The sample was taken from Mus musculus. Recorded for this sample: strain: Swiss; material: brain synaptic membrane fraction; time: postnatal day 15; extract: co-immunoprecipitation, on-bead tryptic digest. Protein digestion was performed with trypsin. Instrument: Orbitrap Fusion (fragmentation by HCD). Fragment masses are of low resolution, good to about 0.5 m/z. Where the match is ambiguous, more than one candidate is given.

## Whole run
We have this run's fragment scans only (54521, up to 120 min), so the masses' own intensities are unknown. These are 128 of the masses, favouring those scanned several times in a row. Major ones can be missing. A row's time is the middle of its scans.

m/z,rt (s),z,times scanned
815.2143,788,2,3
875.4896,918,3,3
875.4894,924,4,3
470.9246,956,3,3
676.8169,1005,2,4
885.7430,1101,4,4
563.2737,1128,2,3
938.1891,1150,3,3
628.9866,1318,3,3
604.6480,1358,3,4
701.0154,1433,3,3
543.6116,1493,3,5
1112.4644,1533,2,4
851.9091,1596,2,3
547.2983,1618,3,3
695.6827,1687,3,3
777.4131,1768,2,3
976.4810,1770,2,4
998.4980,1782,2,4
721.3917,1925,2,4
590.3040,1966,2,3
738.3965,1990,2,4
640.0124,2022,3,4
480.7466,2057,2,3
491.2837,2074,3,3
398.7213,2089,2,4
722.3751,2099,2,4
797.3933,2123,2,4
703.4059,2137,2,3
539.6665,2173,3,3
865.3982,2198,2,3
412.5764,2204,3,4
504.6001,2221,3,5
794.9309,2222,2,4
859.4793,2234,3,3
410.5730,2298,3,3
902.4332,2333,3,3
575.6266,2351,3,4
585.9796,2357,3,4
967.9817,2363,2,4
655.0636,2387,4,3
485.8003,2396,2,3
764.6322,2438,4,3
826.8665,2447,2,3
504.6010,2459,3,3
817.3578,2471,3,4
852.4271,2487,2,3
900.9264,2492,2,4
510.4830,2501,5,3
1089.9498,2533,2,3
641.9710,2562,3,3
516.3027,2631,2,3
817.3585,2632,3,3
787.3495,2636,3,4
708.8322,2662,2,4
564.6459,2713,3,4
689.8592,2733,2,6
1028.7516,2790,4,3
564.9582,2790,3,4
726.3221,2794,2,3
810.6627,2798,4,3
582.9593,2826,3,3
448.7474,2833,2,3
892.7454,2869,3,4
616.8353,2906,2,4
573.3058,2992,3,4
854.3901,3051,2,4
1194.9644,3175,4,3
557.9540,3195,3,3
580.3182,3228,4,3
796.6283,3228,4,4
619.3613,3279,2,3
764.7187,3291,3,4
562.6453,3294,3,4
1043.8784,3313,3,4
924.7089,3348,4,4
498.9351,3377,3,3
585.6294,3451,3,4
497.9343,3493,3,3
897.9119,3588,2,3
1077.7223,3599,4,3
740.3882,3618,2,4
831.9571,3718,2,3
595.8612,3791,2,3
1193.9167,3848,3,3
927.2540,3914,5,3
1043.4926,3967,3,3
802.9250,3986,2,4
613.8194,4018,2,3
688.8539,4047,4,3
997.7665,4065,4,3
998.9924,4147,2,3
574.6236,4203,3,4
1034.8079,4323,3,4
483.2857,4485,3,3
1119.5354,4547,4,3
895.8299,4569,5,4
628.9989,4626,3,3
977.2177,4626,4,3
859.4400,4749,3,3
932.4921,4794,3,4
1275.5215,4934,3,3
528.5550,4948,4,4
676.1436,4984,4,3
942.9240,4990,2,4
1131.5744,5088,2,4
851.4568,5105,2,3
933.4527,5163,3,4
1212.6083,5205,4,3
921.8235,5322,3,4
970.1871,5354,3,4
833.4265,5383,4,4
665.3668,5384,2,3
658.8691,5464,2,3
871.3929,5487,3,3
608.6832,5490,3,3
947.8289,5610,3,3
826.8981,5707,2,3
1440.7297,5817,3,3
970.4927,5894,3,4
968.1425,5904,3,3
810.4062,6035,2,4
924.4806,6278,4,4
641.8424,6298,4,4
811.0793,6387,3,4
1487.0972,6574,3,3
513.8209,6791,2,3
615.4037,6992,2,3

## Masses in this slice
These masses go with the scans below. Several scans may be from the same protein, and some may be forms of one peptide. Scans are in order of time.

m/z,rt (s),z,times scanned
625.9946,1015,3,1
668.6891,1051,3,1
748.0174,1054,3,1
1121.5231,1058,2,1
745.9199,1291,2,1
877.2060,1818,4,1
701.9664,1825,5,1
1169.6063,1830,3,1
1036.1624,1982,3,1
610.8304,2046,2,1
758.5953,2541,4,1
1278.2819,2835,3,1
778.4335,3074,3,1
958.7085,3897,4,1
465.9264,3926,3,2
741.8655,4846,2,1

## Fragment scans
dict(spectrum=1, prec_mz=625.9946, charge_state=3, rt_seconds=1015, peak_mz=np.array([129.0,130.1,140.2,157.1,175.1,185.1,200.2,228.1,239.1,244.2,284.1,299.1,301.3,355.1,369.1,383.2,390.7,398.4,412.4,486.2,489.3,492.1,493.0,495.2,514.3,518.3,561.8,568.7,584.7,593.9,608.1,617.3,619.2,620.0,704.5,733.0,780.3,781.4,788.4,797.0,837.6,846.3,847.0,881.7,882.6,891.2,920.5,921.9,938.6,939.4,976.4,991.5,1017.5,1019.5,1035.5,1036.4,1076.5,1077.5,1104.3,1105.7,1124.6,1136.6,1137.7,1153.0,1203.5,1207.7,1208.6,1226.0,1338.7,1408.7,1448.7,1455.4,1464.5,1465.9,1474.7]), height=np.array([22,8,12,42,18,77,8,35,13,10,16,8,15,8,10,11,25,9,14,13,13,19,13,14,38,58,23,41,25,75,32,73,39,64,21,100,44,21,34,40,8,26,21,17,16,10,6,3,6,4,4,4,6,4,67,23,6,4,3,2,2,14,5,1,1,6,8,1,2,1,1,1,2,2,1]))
Candidate: IAVQGAEATPGTPGHARKD
Confidence: confident, 99%
Identified fragments: 157.1 a2 | 185.1 b2 | 244.2 y2-H2O | 284.1 b3 | 390.7 y7^2 | 412.4 b4 or b9-H2O^2 | 489.3 y4 | 518.3 y10^2 | 568.7 y11^2 | 620.0 p-H2O^3 | 704.5 y14^2 | 733.0 y15^2 | 780.3 y7 | 781.4 y7 M+1 | 797.0 y16^2 | 837.6 y17-H2O^2 | 846.3 y17^2 | 881.7 y18^2 or y8 | 1017.5 y10-H2O | 1035.5 y10 | 1036.4 y10 M+1 | 1136.6 y11 | 1137.7 y11 M+1 | 1207.7 y12 | 1464.5 y15

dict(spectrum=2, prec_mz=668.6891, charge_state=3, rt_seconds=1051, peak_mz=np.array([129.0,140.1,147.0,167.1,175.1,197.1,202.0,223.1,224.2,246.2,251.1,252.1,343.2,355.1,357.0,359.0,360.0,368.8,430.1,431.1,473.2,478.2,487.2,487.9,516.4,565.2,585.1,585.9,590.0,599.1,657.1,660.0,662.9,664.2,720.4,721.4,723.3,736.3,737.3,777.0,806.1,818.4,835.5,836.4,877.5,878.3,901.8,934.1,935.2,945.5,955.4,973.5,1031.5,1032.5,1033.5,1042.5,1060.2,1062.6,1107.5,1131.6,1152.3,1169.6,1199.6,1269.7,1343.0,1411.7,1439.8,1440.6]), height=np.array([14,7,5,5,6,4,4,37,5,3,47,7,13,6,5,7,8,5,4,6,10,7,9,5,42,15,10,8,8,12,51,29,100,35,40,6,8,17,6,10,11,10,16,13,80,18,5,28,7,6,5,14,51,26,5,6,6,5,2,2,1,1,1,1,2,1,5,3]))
Candidate: HLSNLPSSHPVVHQQPAR
Confidence: confident, 99%
Identified fragments: 175.1 y1 | 223.1 a2 | 246.2 y2 | 251.1 b2 | 343.2 y3 | 368.8 y6^2 | 478.2 b9-H2O^2 | 487.2 b9^2 | 516.4 y9^2 | 565.2 b5 | 585.1 y10^2 or b11^2 | 599.1 y5 | 662.9 p-H2O^3 | 720.4 y13^2 | 736.3 y6 | 737.3 y6 M+1 | 777.0 y14^2 | 818.4 y7-NH3 or b8-H2O | 835.5 y7 | 877.5 y16^2 | 934.1 y17^2 | 955.4 b9-H2O | 973.5 b9 | 1031.5 y9 | 1032.5 y9 M+1 | 1169.6 b11 | 1439.8 y13 | 1440.6 y13 M+1

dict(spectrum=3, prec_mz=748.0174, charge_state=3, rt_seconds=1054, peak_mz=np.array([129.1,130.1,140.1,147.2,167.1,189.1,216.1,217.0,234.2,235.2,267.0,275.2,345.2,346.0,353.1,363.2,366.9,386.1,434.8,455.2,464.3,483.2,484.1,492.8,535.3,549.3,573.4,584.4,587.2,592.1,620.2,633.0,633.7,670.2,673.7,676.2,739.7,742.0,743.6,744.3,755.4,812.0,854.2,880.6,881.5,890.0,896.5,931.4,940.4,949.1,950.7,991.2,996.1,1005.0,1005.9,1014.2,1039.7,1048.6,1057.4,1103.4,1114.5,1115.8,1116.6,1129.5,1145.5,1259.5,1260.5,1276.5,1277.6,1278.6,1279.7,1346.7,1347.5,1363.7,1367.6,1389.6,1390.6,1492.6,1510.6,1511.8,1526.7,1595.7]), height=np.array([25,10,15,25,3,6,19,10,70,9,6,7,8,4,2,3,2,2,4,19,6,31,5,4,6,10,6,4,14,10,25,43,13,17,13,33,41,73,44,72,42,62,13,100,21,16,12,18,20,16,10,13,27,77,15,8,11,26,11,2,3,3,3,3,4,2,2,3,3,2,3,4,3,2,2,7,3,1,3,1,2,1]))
Candidate: SEEHHLYSNPVREEATESK
Confidence: confident, 99%
Identified fragments: 129.1 y1-H2O | 147.2 y1 | 189.1 a2 | 216.1 y2-H2O | 234.2 y2 | 345.2 y3-H2O | 363.2 y3 | 455.2 a4 | 464.3 y4 | 483.2 b4 | 484.1 b4 M+1 | 535.3 y5 | 549.3 b9^2 | 573.4 y10^2 | 620.2 b5 | 633.0 y16^3 | 673.7 y12^2 | 676.2 y17^3 | 742.0 p-H2O^3 | 755.4 y13^2 | 812.0 y14^2 | 854.2 b14^2 | 880.6 y15^2 | 890.0 b15^2 | 896.5 b7 | 931.4 y8-H2O or b16-H2O^2 | 949.1 y16^2 | 996.1 b17-H2O^2 | 1005.0 b17^2 | 1039.7 b18-H2O^2 | 1048.6 y9 | 1346.7 y12 | 1347.5 y12 M+1

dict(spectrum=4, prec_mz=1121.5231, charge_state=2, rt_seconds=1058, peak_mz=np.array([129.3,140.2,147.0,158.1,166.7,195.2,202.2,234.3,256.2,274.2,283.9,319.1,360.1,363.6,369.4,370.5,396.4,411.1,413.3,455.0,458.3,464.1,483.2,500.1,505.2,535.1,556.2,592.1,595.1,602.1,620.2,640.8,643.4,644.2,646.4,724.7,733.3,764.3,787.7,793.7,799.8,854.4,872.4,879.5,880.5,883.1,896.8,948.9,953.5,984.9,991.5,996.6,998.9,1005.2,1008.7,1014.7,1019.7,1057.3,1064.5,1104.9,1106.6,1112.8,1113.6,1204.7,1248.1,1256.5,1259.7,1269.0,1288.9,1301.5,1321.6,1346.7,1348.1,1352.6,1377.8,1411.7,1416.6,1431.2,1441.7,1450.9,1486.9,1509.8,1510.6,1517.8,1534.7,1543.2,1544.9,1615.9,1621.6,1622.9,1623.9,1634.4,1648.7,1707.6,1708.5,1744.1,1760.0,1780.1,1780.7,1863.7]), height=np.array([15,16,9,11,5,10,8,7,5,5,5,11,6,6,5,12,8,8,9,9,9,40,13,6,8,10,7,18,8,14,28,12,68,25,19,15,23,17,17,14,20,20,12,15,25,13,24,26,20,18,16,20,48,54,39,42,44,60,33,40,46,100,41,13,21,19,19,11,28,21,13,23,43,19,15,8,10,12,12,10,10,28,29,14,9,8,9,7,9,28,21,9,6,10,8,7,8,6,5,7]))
Same neutral mass as scan 3, in a different charge state and at about the same time. Recurring here: scan 3's b5, b17^2, y1, y2, y4, y5, y12 and y15^2.
Candidate: SEEHHLYSNPVREEATESK
Confidence: confident, 99%
Identified fragments: 147.0 y1 | 234.3 y2 | 464.1 y4 | 483.2 b4 | 535.1 y5 | 602.1 b5-H2O | 620.2 b5 | 646.4 y6-H2O | 733.3 b6 | 880.5 y15^2 | 1005.2 b17^2 | 1112.8 p-H2O^2 | 1259.7 y11 | 1346.7 y12 | 1509.8 y13 | 1510.6 y13 M+1 | 1622.9 y14 | 1623.9 y14 M+1 | 1707.6 b14 | 1708.5 b14 M+1 | 1760.0 y15

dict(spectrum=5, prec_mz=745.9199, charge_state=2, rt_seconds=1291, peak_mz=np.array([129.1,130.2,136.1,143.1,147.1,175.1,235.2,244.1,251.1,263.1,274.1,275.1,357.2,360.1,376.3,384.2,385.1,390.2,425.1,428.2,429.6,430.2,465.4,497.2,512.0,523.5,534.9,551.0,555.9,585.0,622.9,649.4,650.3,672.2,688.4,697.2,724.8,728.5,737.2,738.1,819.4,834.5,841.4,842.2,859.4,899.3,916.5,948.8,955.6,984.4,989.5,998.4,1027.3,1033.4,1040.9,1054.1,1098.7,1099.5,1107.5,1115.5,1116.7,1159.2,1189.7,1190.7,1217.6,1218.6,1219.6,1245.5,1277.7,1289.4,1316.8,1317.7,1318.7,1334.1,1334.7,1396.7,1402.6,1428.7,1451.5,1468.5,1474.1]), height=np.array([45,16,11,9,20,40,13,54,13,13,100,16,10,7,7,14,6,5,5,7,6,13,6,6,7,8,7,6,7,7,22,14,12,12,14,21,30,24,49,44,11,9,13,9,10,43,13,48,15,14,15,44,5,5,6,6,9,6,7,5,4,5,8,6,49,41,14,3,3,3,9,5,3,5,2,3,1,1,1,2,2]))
Candidate: VYIKEGERLEVR
Confidence: probable, 95%
Identified fragments: 136.1 immonium Y | 175.1 y1 | 235.2 a2 | 263.1 b2 | 274.1 y2 | 376.3 b3 | 429.6 y7^2 | 672.2 y5 or b6-H2O | 737.2 p-H2O^2 | 819.4 b7 | 841.4 y7-NH3 | 842.2 y7-NH3 M+1 | 1098.7 y9-NH3 | 1099.5 y9-NH3 M+1 | 1115.5 y9 | 1189.7 a10 | 1217.6 b10 | 1218.6 b10 M+1 | 1316.8 b11 | 1317.7 b11 M+1

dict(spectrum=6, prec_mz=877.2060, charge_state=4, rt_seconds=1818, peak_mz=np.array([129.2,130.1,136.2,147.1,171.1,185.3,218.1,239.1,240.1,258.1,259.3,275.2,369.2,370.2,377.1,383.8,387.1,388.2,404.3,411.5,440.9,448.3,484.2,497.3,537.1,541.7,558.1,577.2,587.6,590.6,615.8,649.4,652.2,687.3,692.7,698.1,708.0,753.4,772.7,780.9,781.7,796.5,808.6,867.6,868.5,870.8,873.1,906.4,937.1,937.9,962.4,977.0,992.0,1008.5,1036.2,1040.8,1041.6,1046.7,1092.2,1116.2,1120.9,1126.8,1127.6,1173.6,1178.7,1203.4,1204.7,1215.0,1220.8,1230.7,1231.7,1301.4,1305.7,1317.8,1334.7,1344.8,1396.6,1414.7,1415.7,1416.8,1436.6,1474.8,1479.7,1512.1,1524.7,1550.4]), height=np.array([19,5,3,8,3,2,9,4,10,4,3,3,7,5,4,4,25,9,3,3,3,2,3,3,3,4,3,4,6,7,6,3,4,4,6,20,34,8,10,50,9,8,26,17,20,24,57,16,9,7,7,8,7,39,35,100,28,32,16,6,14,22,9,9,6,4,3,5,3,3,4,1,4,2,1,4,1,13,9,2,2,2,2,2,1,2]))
Candidate: KEEPPGGSDHSGARPIPGPPKPSGPGLGSLASSSVAK
Confidence: confident, 99%
Identified fragments: 147.1 y1 | 218.1 y2 | 240.1 b2-H2O | 258.1 b2 | 369.2 b3-H2O | 387.1 b3 | 404.3 y4 | 484.2 b4 | 615.8 y14^2 | 649.4 y7 | 698.1 b21^3 | 708.0 y16^2 | 808.6 b16^2 | 867.6 b27^3 | 870.8 y28^3 | 873.1 p-H2O^4 | 906.4 y10 | 937.1 y21-H2O^2 | 977.0 b31^3 | 1008.5 y33^3 | 1040.8 y34^3 | 1046.7 b21^2 | 1126.8 y36^3 | 1173.6 y13 | 1230.7 y14 | 1317.8 y15 | 1414.7 y16 | 1415.7 y16 M+1

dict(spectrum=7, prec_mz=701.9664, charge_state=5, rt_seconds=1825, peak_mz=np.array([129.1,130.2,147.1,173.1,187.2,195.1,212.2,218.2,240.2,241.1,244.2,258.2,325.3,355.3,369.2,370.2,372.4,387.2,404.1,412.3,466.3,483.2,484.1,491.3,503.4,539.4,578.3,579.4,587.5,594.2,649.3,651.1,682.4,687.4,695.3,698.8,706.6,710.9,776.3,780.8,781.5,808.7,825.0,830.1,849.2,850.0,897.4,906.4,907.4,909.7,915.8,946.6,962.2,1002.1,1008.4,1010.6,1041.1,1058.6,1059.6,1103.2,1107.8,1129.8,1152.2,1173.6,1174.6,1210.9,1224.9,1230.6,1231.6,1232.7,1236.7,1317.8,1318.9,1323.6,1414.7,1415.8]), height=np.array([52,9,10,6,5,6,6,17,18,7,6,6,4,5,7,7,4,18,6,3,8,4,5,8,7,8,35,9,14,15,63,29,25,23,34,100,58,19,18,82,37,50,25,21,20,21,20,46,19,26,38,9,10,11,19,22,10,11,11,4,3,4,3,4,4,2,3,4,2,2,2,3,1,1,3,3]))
The same neutral mass as scan 6, in a different charge state and at about the same time. Recurring here: that scan's y2, y7, y10, y13, y14, y15, y16 and y33^3.
Candidate: KEEPPGGSDHSGARPIPGPPKPSGPGLGSLASSSVAK
Confidence: confident, 99%
Identified fragments: 129.1 y1-H2O | 147.1 y1 | 218.2 y2 | 240.2 b2-H2O | 258.2 b2 | 325.3 y7^2 | 369.2 b3-H2O | 387.2 b3 | 466.3 b4-H2O | 484.1 b4 | 491.3 y5 | 578.3 y6 | 579.4 y6 M+1 | 587.5 y13^2 | 649.3 y7 | 695.3 b7 | 808.7 b16^2 | 825.0 y27^3 | 830.1 b26^3 | 897.4 b9 or y20^2 | 906.4 y10 | 907.4 y10 M+1 | 915.8 b29^3 | 1008.4 y33^3 | 1058.6 y12-H2O | 1173.6 y13 | 1174.6 y13 M+1 | 1230.6 y14 | 1317.8 y15 | 1318.9 y15 M+1 | 1414.7 y16 | 1415.8 y16 M+1

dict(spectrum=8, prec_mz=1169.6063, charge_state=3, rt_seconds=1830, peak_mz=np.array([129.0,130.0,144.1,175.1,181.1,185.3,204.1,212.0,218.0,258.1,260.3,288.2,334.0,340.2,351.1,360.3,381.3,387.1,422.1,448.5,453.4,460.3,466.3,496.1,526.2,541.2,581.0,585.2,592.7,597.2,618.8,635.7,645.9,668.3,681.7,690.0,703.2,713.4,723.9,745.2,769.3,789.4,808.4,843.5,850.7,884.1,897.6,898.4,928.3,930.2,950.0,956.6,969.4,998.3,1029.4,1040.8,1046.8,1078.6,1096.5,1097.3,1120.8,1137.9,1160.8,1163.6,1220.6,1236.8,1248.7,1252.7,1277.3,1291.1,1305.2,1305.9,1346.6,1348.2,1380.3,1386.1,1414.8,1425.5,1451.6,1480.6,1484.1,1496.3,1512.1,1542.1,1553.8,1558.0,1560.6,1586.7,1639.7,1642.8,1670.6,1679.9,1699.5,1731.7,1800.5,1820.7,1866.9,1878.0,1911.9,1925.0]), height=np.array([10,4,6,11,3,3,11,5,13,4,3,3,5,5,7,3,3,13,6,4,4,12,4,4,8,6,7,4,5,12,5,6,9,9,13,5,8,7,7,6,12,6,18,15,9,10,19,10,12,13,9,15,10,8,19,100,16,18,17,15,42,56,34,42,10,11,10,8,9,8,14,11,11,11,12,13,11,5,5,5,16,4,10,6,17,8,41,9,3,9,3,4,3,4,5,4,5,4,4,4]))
Candidate: KEEPPGGSDHSGARPIPGPPKPSGPGLGSLASSSVAK selected as M+1
Confidence: possible, 60%
Identified fragments: 129.0 y1-H2O | 218.0 y2 | 258.1 b2 | 387.1 b3 | 466.3 b4-H2O | 703.2 b14^2 | 808.4 b16^2 | 897.6 y20^2 | 1040.8 y34^3 | 1046.8 b21^2 | 1163.6 p-H2O^3 | 1236.8 y27^2 | 1305.2 y28^2 | 1414.8 y16 | 1512.1 y33^2 | 1560.6 y34^2 | 1586.7 b34-NH3^2 or b34-H2O^2 | 1639.7 y18 | 1866.9 b19

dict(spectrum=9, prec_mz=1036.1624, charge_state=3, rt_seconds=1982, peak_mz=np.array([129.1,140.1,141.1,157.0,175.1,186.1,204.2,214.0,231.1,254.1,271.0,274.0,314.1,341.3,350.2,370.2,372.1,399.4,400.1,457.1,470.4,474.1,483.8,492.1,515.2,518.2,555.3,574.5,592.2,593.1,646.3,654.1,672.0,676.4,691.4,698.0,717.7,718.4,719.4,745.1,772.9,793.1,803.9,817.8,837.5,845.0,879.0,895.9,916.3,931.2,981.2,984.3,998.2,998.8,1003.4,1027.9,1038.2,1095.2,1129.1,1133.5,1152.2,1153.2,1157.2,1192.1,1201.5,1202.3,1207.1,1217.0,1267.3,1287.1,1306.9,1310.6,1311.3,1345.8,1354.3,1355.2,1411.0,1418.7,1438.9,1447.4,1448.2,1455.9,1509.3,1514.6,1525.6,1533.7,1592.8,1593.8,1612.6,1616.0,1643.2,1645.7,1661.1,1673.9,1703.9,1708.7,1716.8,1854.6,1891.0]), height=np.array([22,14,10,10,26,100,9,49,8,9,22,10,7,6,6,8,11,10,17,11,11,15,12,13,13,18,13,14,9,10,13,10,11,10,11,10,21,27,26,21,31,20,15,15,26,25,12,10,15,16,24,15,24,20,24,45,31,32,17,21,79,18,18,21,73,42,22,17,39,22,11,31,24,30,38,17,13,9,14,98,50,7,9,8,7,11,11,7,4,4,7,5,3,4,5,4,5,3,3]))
Candidate: NVGESSMVNGGLTSQTKENGLSAAQQGSAQR
Confidence: confident, 99%
Identified fragments: 157.0 y1-H2O | 175.1 y1 | 186.1 a2 | 214.0 b2 | 231.1 y4^2 | 254.1 b3-NH3 | 271.0 b3 | 372.1 a4 | 400.1 b4 | 518.2 y5 | 592.2 y17^3 | 646.3 y6 | 772.9 y15^2 | 916.3 y9 | 931.2 y18^2 | 998.2 y30^3 | 1003.4 y10 | 1038.2 y20^2 | 1095.2 y22^2 | 1152.2 y23^2 | 1201.5 y24^2 | 1267.3 y25^2 | 1310.6 y26^2 | 1354.3 y27^2 | 1418.7 y28^2 | 1447.4 y29^2 | 1645.7 y16

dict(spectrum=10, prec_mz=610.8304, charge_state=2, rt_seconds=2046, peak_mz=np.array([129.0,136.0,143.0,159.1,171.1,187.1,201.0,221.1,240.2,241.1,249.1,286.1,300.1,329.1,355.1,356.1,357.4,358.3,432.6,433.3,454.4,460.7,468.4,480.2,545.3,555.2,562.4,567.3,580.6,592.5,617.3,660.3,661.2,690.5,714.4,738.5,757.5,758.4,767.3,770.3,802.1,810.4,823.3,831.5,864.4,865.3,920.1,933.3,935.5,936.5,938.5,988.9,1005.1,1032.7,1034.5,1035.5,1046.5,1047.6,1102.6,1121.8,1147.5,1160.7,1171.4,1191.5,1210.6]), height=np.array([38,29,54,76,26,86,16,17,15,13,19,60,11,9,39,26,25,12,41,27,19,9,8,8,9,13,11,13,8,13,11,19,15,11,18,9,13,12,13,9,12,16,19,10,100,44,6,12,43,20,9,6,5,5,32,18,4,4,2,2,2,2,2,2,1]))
Candidate: SVVAPSLEQYK
Confidence: probable, 95%
Identified fragments: 129.0 y1-H2O | 136.0 immonium Y | 159.1 a2 | 187.1 b2 | 286.1 b3 | 329.1 a4 | 432.6 y7^2 | 454.4 b5 | 468.4 y8^2 | 567.3 y4 | 767.3 y6 | 864.4 y7 | 865.3 y7 M+1 | 935.5 y8 | 936.5 y8 M+1 | 1034.5 y9 | 1035.5 y9 M+1 | 1046.5 a10

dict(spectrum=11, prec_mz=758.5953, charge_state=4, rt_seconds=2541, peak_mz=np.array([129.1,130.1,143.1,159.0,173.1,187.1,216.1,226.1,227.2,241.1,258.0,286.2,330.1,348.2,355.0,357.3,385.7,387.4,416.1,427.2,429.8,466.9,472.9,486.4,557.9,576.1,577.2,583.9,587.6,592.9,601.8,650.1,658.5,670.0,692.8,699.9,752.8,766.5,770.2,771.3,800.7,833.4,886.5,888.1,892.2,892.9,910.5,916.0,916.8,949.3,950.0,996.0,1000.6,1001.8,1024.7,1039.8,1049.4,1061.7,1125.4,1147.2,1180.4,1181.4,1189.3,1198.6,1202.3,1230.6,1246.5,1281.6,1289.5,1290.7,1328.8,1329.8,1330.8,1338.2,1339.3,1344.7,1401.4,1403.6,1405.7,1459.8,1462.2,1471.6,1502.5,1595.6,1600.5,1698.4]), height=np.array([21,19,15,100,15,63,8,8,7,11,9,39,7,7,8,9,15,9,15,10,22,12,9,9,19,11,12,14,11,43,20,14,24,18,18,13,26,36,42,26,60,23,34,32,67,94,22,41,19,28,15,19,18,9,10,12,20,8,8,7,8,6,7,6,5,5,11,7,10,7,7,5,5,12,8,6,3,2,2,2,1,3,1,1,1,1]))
Relative to scan 10, this peptide measures about 1810.71 Da heavier. Shared peaks include scan 10's b2 and b3. Moved by the same mass, divided by the ion's charge: scan 10's y7^2 to 1338.2 (y23^2 here).
Candidate: SVVAPSLEQYKNDESGFMNDDDNKNSK
Confidence: confident, 99%
Identified fragments: 129.1 y1-H2O | 159.0 a2 | 187.1 b2 | 216.1 y2-H2O | 258.0 a3 | 286.2 b3 | 330.1 y3-H2O | 348.2 y3 | 357.3 b4 | 601.8 b11^2 | 692.8 y12^2 | 800.7 y14^2 | 892.9 y23^3 | 949.3 y25^3 | 1049.4 y9 | 1125.4 y19^2 | 1180.4 y10 | 1181.4 y10 M+1 | 1189.3 y20^2 | 1246.5 y21^2 | 1289.5 y22^2 | 1338.2 y23^2 | 1471.6 y13 | 1600.5 y14

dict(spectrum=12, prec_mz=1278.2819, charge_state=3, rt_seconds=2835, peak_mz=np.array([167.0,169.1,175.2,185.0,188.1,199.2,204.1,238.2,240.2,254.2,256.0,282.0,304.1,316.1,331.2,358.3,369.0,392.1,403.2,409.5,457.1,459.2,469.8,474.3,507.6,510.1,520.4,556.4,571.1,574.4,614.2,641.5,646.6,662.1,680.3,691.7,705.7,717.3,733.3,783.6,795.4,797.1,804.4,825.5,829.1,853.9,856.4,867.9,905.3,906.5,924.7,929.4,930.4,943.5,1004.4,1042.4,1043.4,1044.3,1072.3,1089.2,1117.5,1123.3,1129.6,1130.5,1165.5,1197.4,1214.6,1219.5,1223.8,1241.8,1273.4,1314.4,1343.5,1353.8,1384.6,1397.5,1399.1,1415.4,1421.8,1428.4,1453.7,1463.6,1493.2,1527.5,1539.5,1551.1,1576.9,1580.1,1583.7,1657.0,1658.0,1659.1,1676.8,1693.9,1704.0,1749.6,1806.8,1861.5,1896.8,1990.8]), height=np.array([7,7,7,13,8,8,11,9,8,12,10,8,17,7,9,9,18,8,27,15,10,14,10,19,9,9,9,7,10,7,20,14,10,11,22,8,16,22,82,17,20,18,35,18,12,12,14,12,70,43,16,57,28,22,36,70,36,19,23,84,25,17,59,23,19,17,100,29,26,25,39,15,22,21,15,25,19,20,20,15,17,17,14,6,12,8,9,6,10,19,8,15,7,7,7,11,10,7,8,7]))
Candidate: RPSFSSAPVISPASNSAPANSNSNSNSSLVTSQDAVER
Confidence: confident, 99%
Identified fragments: 175.2 y1 | 254.2 b2 | 304.1 y2 | 403.2 y3 | 474.3 y4 | 717.3 y6 | 733.3 b7 | 804.4 y7 | 829.1 b17^2 | 905.3 y8 | 906.5 y8 M+1 | 929.4 b9 | 930.4 b9 M+1 | 1004.4 y9 | 1042.4 b10 | 1043.4 b10 M+1 | 1089.2 y21^2 | 1117.5 y10 | 1129.6 b11 | 1130.5 b11 M+1 | 1214.6 b25^2 | 1343.5 y27-H2O^2 | 1384.6 b14 | 1415.4 b29^2 | 1493.2 y30-H2O^2 | 1551.1 y31^2 | 1676.8 y16-NH3 | 1693.9 y16 | 1806.8 b19-H2O | 1990.8 y19-H2O

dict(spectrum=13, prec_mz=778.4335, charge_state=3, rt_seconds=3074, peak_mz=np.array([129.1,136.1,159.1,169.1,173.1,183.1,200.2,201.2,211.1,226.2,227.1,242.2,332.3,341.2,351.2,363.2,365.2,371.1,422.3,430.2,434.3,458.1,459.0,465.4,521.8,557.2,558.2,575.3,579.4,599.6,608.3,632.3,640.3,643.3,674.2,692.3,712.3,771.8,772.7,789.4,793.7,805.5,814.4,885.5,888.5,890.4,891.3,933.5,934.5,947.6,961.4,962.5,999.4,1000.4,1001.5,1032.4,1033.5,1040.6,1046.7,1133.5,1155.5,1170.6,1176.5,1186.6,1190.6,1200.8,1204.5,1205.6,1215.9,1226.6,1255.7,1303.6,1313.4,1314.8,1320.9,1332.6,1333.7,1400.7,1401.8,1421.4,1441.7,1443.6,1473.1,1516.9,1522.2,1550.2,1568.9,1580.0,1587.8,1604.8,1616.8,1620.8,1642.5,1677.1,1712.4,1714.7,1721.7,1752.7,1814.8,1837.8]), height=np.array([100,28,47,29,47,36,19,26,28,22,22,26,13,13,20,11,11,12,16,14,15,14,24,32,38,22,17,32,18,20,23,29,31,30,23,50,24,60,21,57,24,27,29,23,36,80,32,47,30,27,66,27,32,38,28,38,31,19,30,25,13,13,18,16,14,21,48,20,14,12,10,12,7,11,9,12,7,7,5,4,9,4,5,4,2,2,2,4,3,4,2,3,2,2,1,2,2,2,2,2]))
Candidate: LKPPANIAQPVATAATDVSNGAVK
Confidence: confident, 98%
Identified fragments: 129.1 y1-H2O | 159.1 y3^2 | 242.2 b2 | 557.2 y6-H2O | 575.3 y6 | 674.2 y7 | 789.4 y8 | 805.5 b8 | 890.4 y9 | 891.3 y9 M+1 | 933.5 b9 | 934.5 b9 M+1 | 961.4 y10 | 962.5 y10 M+1 | 1032.4 y11 | 1033.5 y11 M+1 | 1046.7 y22^2 | 1133.5 y12 | 1186.6 y13-H2O | 1200.8 b12 | 1204.5 y13 | 1205.6 y13 M+1 | 1303.6 y14 | 1400.7 y15 | 1401.8 y15 M+1

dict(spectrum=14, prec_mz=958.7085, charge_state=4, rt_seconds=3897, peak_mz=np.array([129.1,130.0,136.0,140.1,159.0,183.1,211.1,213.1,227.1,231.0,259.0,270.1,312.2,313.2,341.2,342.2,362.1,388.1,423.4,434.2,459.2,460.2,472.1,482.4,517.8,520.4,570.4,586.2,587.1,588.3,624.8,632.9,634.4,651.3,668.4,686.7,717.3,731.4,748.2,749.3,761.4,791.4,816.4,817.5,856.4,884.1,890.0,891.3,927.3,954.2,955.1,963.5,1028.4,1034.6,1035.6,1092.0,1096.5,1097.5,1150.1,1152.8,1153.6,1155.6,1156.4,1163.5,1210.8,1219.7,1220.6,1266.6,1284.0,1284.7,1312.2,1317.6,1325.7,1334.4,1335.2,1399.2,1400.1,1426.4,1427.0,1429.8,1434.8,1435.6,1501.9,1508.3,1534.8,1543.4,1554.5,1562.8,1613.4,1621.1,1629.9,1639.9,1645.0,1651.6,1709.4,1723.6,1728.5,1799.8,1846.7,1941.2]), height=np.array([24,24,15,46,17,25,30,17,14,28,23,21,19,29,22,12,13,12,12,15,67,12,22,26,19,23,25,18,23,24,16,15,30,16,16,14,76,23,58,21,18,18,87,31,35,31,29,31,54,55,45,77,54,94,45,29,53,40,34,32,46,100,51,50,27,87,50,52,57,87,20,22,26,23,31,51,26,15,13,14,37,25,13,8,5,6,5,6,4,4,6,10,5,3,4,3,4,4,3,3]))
Candidate: NGSFWRPPPLNPYLHGMSEEQETEAFVEEPSKK selected as M+1
Confidence: probable, 90%
Identified fragments: 129.1 y1-H2O | 130.0 y1-NH3 or b3^2 | 136.0 immonium Y | 159.0 immonium W | 231.0 a3 | 259.0 b3 | 362.1 y3 | 388.1 b4-H2O | 423.4 b7^2 | 459.2 y4 | 460.2 y4 M+1 | 472.1 b8^2 | 482.4 y8^2 | 517.8 y9^2 | 520.4 b9^2 | 570.4 y5-H2O | 588.3 y5 | 632.9 y11^2 | 717.3 y6 | 731.4 y19^3 or b6-NH3 | 748.2 b6 | 749.3 b6 M+1 | 761.4 y13^2 | 816.4 y7 | 817.5 y7 M+1 | 954.2 p-H2O^4 | 963.5 y8 | 1028.4 y18^2 | 1034.6 y9 | 1035.6 y9 M+1 | 1096.5 y19^2 | 1152.8 y20^2 or b10 | 1155.6 b20^2 | 1163.5 y10 | 1219.7 b21^2 | 1266.6 b11 | 1284.0 b22^2 | 1325.7 b23-H2O^2 | 1334.4 b23^2 | 1399.2 b24^2 | 1434.8 b25^2 | 1508.3 b26^2 | 1613.4 b28-H2O^2 | 1639.9 b14

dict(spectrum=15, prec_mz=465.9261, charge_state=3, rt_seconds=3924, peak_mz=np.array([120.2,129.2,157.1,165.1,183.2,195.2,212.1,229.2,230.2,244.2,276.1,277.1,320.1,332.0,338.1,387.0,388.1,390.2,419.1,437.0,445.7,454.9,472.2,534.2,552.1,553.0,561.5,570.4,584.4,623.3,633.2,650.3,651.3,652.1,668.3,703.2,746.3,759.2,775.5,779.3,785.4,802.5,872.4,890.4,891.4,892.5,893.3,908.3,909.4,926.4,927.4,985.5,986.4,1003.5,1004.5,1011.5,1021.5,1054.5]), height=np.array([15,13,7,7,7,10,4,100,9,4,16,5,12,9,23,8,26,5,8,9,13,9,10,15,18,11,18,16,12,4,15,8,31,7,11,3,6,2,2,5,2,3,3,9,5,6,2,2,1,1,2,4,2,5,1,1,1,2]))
Candidate: EAHVDVKFQLPI
Confidence: confident, 99%
Identified fragments: 120.2 immonium F | 229.2 y2 | 320.1 b3-H2O | 338.1 b3 | 419.1 b4-H2O | 437.0 b4 | 454.9 b8-H2O^2 | 534.2 b5-H2O | 552.1 b5 | 584.4 b10^2 | 633.2 b11^2 or b6-H2O | 651.3 b6 | 652.1 b6 M+1 | 779.3 b7 | 908.3 b8-H2O | 926.4 b8 | 1054.5 b9

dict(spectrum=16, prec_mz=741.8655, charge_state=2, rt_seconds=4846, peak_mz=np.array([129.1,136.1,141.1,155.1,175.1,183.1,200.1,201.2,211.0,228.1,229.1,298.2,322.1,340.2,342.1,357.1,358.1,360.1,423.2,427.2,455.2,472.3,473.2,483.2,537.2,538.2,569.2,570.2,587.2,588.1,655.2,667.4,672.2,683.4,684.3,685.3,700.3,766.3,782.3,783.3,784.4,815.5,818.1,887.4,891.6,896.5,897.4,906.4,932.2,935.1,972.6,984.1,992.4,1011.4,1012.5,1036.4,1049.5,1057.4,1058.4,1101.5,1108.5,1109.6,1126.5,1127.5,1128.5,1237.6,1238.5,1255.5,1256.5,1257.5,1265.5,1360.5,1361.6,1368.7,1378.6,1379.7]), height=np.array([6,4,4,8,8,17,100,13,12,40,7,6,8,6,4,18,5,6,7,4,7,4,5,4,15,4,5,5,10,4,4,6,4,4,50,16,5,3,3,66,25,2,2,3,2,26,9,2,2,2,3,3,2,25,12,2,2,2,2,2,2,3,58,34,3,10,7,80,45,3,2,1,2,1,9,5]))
Candidate: NLEDDIVFNTFR
Confidence: confident, 99%
Identified fragments: 175.1 y1 | 200.1 a2 | 211.0 b2-NH3 | 228.1 b2 | 322.1 y2 | 340.2 b3-NH3 | 357.1 b3 | 358.1 b3 M+1 | 423.2 y3 | 455.2 b4-NH3 | 472.3 b4 | 537.2 y4 | 538.2 y4 M+1 | 569.2 b5-H2O | 570.2 b5-NH3 | 587.2 b5 | 588.1 b5 M+1 | 672.2 a6 | 683.4 b6-NH3 | 684.3 y5 | 685.3 y5 M+1 | 700.3 b6 | 766.3 y6-NH3 | 782.3 b7-NH3 | 783.3 y6 | 784.4 y6 M+1 | 896.5 y7 | 897.4 y7 M+1 | 1011.4 y8 | 1012.5 y8 M+1 | 1108.5 y9-H2O | 1109.6 y9-NH3 | 1126.5 y9 | 1127.5 y9 M+1 | 1237.6 y10-H2O | 1255.5 y10 | 1256.5 y10 M+1

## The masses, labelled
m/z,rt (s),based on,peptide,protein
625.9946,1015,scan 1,IAVQGAEATPGTPGHARKD,Mast3
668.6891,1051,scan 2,HLSNLPSSHPVVHQQPAR,Amer2
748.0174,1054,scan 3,SEEHHLYSNPVREEATESK,U2surp
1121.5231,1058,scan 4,SEEHHLYSNPVREEATESK,U2surp
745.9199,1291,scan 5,VYIKEGERLEVR,Cyfip2
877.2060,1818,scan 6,KEEPPGGSDHSGARPIPGPPKPSGPGLGSLASSSVAK,Amer2
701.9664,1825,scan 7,KEEPPGGSDHSGARPIPGPPKPSGPGLGSLASSSVAK,Amer2
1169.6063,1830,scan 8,KEEPPGGSDHSGARPIPGPPKPSGPGLGSLASSSVAK selected as M+1 (uncertain),"Amer2, if the peptide is right"
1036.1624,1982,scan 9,NVGESSMVNGGLTSQTKENGLSAAQQGSAQR,Spire1
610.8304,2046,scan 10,SVVAPSLEQYK,Pmch
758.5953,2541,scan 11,SVVAPSLEQYKNDESGFMNDDDNKNSK,Pmch
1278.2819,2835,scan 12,RPSFSSAPVISPASNSAPANSNSNSNSSLVTSQDAVER,Sbno1
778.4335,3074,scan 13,LKPPANIAQPVATAATDVSNGAVK,Sbno1
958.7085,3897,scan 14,NGSFWRPPPLNPYLHGMSEEQETEAFVEEPSKK selected as M+1,U2surp
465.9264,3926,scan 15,EAHVDVKFQLPI,Sucla2
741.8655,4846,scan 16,NLEDDIVFNTFR,Pmch

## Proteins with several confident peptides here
- Scans 2, 6 and 7: 2 peptides of APC membrane recruitment protein 2 (Amer2, Q8CCJ4). These scans cover residues 115-151 and 615-632 of its 672 residues. Scan 8 may belong here too.
- Scans 3, 4 and 14: 2 peptides of U2 snRNP-associated SURP motif-containing protein (U2surp, Q6NV83). These scans cover residues 499-531 and 811-829 of its 1029 residues.
- Scans 10, 11 and 16: 3 peptides of Pro-MCH (Pmch, P56942). These scans cover residues 32-43 and 57-83 of its 165 residues.
- Scans 12 and 13: 2 peptides of Protein strawberry notch homolog 1 (Sbno1, Q689Z5). These scans cover residues 167-190 and 810-847 of its 1390 residues.